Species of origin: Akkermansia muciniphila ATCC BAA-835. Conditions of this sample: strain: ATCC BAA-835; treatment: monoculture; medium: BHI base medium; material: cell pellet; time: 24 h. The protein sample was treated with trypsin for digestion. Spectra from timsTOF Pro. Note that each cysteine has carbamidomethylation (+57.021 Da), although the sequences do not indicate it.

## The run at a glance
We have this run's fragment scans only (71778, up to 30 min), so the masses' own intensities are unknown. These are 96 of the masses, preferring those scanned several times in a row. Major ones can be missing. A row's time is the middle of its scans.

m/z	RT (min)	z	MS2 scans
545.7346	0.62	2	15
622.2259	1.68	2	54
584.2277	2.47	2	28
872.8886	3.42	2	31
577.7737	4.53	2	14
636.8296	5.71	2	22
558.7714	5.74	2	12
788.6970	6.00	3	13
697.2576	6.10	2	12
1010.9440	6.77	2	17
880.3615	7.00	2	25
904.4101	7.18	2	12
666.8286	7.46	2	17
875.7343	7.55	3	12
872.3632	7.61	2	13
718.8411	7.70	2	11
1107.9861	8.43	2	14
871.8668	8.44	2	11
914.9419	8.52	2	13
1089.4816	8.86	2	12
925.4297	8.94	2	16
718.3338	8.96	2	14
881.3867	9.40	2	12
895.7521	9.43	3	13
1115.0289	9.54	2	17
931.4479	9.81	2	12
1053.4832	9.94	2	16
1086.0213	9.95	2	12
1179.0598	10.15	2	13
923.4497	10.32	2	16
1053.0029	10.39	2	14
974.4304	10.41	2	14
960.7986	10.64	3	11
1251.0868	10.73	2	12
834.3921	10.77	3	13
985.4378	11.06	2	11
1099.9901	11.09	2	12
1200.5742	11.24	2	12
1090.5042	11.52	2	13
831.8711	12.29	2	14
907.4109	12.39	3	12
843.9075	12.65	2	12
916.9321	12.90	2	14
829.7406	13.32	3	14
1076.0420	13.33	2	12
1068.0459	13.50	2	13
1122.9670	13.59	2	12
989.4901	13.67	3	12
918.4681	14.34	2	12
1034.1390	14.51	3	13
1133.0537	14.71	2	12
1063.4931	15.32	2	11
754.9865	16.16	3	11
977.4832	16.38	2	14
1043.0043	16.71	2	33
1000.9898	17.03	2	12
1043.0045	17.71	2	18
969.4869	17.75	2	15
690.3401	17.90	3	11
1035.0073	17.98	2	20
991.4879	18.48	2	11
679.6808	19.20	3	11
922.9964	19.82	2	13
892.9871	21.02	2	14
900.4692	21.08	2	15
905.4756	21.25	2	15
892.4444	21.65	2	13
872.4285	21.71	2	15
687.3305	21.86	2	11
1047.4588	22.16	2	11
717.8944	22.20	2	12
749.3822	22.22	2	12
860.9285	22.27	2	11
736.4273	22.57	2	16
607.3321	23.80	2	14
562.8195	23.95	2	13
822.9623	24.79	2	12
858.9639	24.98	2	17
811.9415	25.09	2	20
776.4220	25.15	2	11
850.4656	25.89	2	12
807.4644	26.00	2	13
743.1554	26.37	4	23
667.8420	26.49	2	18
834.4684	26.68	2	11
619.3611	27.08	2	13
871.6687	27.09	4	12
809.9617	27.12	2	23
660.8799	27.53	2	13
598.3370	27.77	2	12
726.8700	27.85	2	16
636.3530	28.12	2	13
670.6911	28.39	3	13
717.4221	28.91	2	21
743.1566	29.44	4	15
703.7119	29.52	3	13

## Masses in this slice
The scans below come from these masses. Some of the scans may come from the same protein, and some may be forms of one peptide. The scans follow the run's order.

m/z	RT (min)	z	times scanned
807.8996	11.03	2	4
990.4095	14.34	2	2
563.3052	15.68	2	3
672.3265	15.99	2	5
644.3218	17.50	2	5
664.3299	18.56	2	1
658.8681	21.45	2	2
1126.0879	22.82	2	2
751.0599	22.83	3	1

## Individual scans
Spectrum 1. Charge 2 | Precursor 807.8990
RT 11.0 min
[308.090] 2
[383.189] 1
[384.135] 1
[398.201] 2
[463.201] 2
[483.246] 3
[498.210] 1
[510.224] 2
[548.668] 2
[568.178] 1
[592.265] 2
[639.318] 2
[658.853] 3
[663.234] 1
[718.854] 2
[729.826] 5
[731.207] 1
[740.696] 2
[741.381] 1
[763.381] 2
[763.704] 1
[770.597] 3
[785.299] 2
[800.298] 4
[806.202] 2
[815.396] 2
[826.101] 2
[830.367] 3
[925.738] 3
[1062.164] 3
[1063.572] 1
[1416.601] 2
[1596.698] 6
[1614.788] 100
Peak assignments: none
Match: no reliable match

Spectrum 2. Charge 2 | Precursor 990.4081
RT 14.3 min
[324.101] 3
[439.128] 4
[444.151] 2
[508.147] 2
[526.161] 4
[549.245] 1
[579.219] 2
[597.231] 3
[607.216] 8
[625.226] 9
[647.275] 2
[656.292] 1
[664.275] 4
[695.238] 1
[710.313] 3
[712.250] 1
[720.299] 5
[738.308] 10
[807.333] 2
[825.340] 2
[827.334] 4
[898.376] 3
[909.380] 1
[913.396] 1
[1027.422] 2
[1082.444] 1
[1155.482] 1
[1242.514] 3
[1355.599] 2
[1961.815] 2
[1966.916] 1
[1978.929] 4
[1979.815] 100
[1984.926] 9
Peak assignments: 549.25 = y5; 664.28 = y6 +D; 827.33 = y7 +Y; 898.38 = y8 +A; 1027.42 = y9 +E; 1155.48 = y11 +GA; 1242.51 = y12 +S; 1355.60 = y13 +I; 324.10 = b2 +YC; 439.13 = b3 +D; 526.16 = b4 +S; 625.23 = b5 +V; 738.31 = b6 +I; 825.34 = b7 +S; 1082.44 = b10 +GAE; 508.15 = b4-18; 607.22 = b5-18; 720.30 = b6-18; 807.33 = b7-18; 597.23 = a5; 710.31 = a6; 1979.82 = precursor
Match: YCDSVISGAEAYDDEASK (0.99)
From: Methionine--tRNA ligase (Amuc_2103, B2UPN4)

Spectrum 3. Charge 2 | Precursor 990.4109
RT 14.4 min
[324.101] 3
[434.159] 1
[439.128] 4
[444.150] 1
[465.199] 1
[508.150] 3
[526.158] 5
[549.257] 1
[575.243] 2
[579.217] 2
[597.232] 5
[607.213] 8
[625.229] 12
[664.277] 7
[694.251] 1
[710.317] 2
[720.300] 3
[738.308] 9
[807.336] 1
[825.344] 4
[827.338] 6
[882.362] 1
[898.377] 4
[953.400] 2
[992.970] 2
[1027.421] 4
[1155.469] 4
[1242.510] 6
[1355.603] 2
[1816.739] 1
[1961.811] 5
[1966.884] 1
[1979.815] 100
The same precursor as scan 2 and at about the same time. The peaks in common include scan 2's y5, y6, y7, y8, y9, y11, y12 and y13.
Peak assignments: 549.26 = y5; 664.28 = y6 +D; 827.34 = y7 +Y; 898.38 = y8 +A; 1027.42 = y9 +E; 1155.47 = y11 +GA; 1242.51 = y12 +S; 1355.60 = y13 +I; 1816.74 = y17; 324.10 = b2 +YC; 439.13 = b3 +D; 526.16 = b4 +S; 625.23 = b5 +V; 738.31 = b6 +I; 825.34 = b7 +S; 882.36 = b8 +G; 953.40 = b9 +A; 508.15 = b4-18; 607.21 = b5-18; 720.30 = b6-18; 807.34 = b7-18; 597.23 = a5; 710.32 = a6; 1979.82 = precursor
Match: YCDSVISGAEAYDDEASK (0.99)
From: Methionine--tRNA ligase (Amuc_2103, B2UPN4)

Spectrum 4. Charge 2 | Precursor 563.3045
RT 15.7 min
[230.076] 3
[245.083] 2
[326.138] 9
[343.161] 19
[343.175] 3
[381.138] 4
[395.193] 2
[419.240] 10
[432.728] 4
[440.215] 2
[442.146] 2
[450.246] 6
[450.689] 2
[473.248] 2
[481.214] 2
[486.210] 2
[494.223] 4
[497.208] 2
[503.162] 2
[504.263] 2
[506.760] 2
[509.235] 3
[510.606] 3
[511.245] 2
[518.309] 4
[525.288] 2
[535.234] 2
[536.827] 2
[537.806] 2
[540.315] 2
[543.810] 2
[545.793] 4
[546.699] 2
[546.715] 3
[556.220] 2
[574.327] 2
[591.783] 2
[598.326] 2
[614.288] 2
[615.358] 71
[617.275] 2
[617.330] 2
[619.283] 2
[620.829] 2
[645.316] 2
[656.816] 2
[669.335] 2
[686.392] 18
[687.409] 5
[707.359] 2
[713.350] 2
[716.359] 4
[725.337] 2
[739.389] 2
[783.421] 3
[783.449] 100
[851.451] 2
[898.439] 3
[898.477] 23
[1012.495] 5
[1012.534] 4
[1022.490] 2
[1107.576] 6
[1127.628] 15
Peak assignments: 419.24 = y3 +FPR; 518.31 = y4 +V; 615.36 = y5 +P; 686.39 = y6 +A; 783.45 = y7 +P; 898.48 = y8 +D; 1012.53 = y9 +N; 506.76 = y9(2+); 343.16 = b3 +IND; 440.22 = b4 +P; 511.25 = b5 +A; 707.36 = b7 +PV; 598.33 = y5-17; 326.14 = b3-17; 494.22 = b5-17; 230.08 = internal ND
Match: INDPAPVFPR (0.99)
From: Methionine--tRNA ligase (Amuc_2103, B2UPN4)

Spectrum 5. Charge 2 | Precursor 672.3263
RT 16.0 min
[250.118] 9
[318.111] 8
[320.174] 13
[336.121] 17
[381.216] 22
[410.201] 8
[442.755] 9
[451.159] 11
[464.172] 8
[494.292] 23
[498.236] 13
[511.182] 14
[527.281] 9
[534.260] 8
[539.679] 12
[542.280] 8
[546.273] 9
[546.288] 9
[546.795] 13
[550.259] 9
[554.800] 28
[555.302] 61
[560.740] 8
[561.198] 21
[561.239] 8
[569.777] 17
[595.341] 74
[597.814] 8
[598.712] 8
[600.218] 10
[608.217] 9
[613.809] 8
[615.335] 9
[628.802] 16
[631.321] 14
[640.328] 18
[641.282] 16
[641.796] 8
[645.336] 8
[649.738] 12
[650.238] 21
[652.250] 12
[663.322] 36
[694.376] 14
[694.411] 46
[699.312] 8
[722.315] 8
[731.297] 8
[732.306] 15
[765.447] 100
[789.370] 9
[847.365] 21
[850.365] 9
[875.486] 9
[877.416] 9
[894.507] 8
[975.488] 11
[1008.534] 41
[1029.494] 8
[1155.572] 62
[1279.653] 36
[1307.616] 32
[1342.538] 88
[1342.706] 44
Peak assignments: 381.22 = y3 +FSK; 494.29 = y4 +L; 595.34 = y5 +T; 694.41 = y6 +V; 765.45 = y7 +A; 1008.53 = y9 +DQ; 1155.57 = y10 +M(ox); 628.80 = y11(2+) +T; 336.12 = b3 +STM(ox); 650.24 = b6 +DQA; 850.37 = b8 +VT; 875.49 = y8-18; 569.78 = y10-17(2+); 318.11 = b3-18; 561.20 = b5-18; 731.30 = b7-18; 640.33 = precursor-64(2+); 663.32 = precursor-18(2+)
Match: STM(ox)DQAVTLFSK (0.99)
From: Methionine--tRNA ligase (Amuc_2103, B2UPN4)

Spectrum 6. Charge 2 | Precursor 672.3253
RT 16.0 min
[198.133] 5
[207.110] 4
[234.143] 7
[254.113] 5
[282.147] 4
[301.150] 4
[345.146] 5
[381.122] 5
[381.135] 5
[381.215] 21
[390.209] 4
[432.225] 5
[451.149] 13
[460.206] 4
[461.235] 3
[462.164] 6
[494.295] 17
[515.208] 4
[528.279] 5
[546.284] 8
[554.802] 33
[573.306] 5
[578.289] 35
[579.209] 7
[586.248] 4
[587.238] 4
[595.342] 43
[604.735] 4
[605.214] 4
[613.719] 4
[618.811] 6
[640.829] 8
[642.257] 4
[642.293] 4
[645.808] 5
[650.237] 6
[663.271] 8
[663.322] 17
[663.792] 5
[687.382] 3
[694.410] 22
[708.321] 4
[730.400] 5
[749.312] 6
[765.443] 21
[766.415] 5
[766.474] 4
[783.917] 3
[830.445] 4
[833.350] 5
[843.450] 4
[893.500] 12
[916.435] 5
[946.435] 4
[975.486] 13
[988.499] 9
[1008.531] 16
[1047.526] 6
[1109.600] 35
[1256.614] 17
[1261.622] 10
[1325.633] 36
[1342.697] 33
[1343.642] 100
Same precursor as scan 5 and at about the same time. The peaks in common include that scan's b6, y3, y4, y5, y6, y7 and y9.
Peak assignments: 234.14 = y2 +SK; 381.22 = y3 +F; 494.30 = y4 +L; 595.34 = y5 +T; 694.41 = y6 +V; 765.44 = y7 +A; 893.50 = y8 +Q; 1008.53 = y9 +D; 578.29 = y10(2+) +M(ox); 1256.61 = y11 +T; 451.15 = b4; 579.21 = b5 +Q; 650.24 = b6 +A; 749.31 = b7 +V; 546.28 = y10-64(2+); 515.21 = b5-64; 586.25 = b6-64; 833.35 = b8-17; 946.44 = b9-17; 663.32 = precursor-18(2+); 1343.64 = precursor; 462.16 = internal M(ox)DQA
Match: STM(ox)DQAVTLFSK (0.99)
From: Methionine--tRNA ligase (Amuc_2103, B2UPN4)

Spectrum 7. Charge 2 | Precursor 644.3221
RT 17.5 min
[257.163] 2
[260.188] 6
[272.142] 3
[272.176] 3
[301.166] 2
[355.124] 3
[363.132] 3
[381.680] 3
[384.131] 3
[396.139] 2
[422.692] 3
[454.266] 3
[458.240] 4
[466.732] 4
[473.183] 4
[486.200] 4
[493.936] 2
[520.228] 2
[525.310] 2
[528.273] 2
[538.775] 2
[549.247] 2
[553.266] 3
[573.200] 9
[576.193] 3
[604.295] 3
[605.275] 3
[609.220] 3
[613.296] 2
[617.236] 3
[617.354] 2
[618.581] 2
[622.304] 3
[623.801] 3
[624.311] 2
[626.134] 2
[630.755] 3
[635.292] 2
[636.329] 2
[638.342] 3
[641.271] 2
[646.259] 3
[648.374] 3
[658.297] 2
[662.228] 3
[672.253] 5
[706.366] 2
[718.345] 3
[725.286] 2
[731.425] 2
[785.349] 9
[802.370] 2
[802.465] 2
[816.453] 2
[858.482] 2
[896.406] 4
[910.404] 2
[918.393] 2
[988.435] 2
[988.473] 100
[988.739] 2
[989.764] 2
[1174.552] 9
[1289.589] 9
Peak assignments: 988.47 = y9; 1174.55 = y10 +W; 802.37 = y7-18; 272.18 = a2; 573.20 = internal PADCE
Match: LWPADCEVIGK (0.60)
From: Methionine--tRNA ligase (Amuc_2103, B2UPN4), if the peptide is right

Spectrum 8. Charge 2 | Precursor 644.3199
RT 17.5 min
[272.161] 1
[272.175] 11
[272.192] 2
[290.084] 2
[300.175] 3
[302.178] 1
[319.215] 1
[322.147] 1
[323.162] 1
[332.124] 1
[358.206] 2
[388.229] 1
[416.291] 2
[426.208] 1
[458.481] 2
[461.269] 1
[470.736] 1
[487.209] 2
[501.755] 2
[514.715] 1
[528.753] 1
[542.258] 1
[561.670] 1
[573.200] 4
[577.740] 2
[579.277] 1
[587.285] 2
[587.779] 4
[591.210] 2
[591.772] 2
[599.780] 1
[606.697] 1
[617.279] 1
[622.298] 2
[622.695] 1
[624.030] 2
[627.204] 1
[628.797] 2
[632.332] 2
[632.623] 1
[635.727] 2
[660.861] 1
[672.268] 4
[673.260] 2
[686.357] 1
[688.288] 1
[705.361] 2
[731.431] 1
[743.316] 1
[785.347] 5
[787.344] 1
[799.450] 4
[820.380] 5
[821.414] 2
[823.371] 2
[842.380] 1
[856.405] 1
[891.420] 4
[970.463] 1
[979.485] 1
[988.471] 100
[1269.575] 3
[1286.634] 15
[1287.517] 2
Peak assignments: 416.29 = y4; 705.36 = y6 +CE; 820.38 = y7 +D; 891.42 = y8 +A; 988.47 = y9 +P; 587.78 = y10(2+) +W; 300.18 = b2 +LW; 743.32 = b6; 970.46 = y9-18; 579.28 = y10-17(2+); 272.18 = a2; 672.27 = internal PADCEV
Match: LWPADCEVIGK (0.99)
From: Methionine--tRNA ligase (Amuc_2103, B2UPN4)

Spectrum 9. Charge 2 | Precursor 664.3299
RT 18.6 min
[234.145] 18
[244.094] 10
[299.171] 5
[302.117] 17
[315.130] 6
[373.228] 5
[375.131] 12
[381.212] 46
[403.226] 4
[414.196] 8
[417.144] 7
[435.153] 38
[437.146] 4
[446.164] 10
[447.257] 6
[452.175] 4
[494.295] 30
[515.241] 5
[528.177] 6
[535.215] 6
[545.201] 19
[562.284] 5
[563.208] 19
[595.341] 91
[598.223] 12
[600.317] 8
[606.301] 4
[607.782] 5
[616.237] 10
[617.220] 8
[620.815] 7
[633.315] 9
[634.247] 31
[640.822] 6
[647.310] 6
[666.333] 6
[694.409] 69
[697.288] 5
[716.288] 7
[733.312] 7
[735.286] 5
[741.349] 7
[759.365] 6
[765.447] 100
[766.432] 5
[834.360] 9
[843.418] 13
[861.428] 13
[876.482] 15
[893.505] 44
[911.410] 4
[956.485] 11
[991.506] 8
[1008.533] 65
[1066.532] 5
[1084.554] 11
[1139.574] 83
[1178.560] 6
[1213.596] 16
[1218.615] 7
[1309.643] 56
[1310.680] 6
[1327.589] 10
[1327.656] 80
Against scan 6, this peptide measures about 15.99 Da lighter. The peaks in common include that scan's y2, y3, y4, y5, y6, y7, y8 and y9. Shifted by that mass: scan 6's b4 to 435.15, b5 to 563.21, b6 to 634.25, b7 to 733.31.
Peak assignments: 234.15 = y2 +SK; 381.21 = y3 +F; 494.30 = y4 +L; 595.34 = y5 +T; 694.41 = y6 +V; 765.45 = y7 +A; 893.51 = y8 +Q; 447.26 = y8(2+); 1008.53 = y9 +D; 1139.57 = y10 +M; 620.82 = y11(2+) +T; 435.15 = b4; 563.21 = b5 +Q; 634.25 = b6 +A; 733.31 = b7 +V; 834.36 = b8 +T; 876.48 = y8-17; 991.51 = y9-17; 302.12 = b3-18; 417.14 = b4-18; 545.20 = b5-18; 616.24 = b6-18; 617.22 = b6-17; 716.29 = b7-17; 535.22 = a5; 1327.66 = precursor; 244.09 = internal DQ; 299.17 = internal QAV; 315.13 = internal DQA; 375.13 = internal MDQ; 414.20 = internal DQAV
Match: STMDQAVTLFSK (0.99)
From: Methionine--tRNA ligase (Amuc_2103, B2UPN4)

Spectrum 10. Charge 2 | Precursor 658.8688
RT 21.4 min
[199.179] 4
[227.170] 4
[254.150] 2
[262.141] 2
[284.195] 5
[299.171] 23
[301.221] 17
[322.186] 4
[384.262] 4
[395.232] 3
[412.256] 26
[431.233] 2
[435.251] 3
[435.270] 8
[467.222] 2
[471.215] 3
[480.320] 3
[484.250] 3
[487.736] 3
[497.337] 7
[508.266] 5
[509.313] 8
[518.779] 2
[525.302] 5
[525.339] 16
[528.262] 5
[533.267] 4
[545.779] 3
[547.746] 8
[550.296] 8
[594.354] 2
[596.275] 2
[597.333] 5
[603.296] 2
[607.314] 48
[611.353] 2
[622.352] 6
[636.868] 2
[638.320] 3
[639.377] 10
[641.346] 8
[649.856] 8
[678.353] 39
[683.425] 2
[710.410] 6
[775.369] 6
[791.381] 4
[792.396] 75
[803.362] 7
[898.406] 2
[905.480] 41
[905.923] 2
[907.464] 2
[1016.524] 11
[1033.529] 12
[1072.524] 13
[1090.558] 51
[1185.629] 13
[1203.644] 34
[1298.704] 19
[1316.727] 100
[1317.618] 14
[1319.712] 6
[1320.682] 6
Peak assignments: 322.19 = y2 +FR; 435.27 = y3 +L; 550.30 = y4 +D; 607.31 = y5 +G; 678.35 = y6 +A; 792.40 = y7 +N; 905.48 = y8 +L; 1033.53 = y9 +Q; 1090.56 = y10 +G; 545.78 = y10(2+); 1203.64 = y11 +L; 284.20 = b3 +ILG; 412.26 = b4 +Q; 525.34 = b5 +L; 639.38 = b6 +N; 710.41 = b7 +A; 533.27 = y4-17; 775.37 = y7-17; 508.27 = y9-18(2+); 1185.63 = y11-18; 395.23 = b4-17; 622.35 = b6-17; 199.18 = a2; 649.86 = precursor-18(2+); 1316.73 = precursor; 299.17 = internal LGQ
Match: ILGQLNAGDLFR (0.99)
From: Methionine--tRNA ligase (Amuc_2103, B2UPN4)

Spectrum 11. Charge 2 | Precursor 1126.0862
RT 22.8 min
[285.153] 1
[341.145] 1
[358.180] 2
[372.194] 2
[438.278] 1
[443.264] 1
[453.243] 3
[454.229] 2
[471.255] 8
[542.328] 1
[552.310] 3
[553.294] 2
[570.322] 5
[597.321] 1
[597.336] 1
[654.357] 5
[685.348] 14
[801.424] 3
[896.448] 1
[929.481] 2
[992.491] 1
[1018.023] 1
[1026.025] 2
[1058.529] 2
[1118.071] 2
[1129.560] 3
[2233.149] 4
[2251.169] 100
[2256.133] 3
Peak assignments: 597.34 = y5; 654.36 = y6 +G; 801.42 = y7 +F; 929.48 = y8 +Q; 1058.53 = y9 +E; 1129.56 = y10 +A; 1026.03 = y19(2+); 372.19 = b4; 471.26 = b5 +V; 570.32 = b6 +V; 685.35 = b7 +D; 896.45 = b9 +PN; 453.24 = b5-18; 454.23 = b5-17; 552.31 = b6-18; 553.29 = b6-17; 992.49 = b10-17; 443.26 = a5; 542.33 = a6; 2251.17 = precursor; 285.15 = internal IGN
Match: SIGNVVDPNLLAEQFGPEPVR (0.99)
From: Methionine--tRNA ligase (Amuc_2103, B2UPN4)

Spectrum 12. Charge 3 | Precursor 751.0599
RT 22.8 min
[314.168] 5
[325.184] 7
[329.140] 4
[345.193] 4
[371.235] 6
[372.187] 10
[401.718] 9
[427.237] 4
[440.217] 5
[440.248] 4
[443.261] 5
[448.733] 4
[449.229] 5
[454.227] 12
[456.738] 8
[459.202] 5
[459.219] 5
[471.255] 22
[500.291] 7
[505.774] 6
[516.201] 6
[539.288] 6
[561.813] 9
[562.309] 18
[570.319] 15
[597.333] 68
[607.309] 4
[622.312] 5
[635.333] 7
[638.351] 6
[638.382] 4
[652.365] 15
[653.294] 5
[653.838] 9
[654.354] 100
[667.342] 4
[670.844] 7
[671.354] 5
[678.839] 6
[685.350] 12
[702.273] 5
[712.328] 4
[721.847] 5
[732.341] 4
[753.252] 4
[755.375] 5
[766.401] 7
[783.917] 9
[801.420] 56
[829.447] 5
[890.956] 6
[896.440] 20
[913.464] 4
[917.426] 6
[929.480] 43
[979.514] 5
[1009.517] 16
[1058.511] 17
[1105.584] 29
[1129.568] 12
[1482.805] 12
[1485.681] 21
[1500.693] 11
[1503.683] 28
The same neutral mass as scan 11, in a different charge state and at about the same time. Recurring here: that scan's b7, b9, y5, y6, y7, y8, y9 and y10.
Peak assignments: 371.24 = y3 +PVR; 500.29 = y4 +E; 597.33 = y5 +P; 654.35 = y6 +G; 801.42 = y7 +F; 929.48 = y8 +Q; 1058.51 = y9 +E; 1129.57 = y10 +A; 783.92 = y14(2+); 890.96 = y16(2+) +VD; 372.19 = b4; 471.26 = b5 +V; 570.32 = b6 +V; 685.35 = b7 +D; 896.44 = b9 +PN; 1009.52 = b10 +L; 456.74 = y8-17(2+); 454.23 = b5-17; 667.34 = b7-18; 1105.58 = b11-17; 443.26 = a5; 314.17 = internal VVD; 325.18 = internal PNL; 638.35 = internal PNLLAE
Match: SIGNVVDPNLLAEQFGPEPVR (0.99)
From: Methionine--tRNA ligase (Amuc_2103, B2UPN4)

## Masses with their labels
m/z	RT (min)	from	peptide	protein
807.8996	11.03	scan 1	not assigned	-
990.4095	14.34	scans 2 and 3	YCDSVISGAEAYDDEASK	Methionine--tRNA ligase (B2UPN4)
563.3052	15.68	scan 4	INDPAPVFPR	Methionine--tRNA ligase (B2UPN4)
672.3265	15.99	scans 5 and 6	STM(ox)DQAVTLFSK	Methionine--tRNA ligase (B2UPN4)
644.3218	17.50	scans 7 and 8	LWPADCEVIGK	Methionine--tRNA ligase (B2UPN4)
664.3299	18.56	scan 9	STMDQAVTLFSK	Methionine--tRNA ligase (B2UPN4)
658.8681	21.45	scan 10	ILGQLNAGDLFR	Methionine--tRNA ligase (B2UPN4)
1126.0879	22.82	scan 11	SIGNVVDPNLLAEQFGPEPVR	Methionine--tRNA ligase (B2UPN4)
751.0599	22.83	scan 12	SIGNVVDPNLLAEQFGPEPVR	Methionine--tRNA ligase (B2UPN4)

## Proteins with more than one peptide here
- Scans 2, 3, 4, 5, 6, 8, 9, 10, 11 and 12: 6 peptides of Methionine--tRNA ligase (Amuc_2103, B2UPN4). These scans cover residues 266-276, 320-340, 386-403, 407-418, 490-501 and 519-528 of its 550 residues. Scan 7 may belong here too.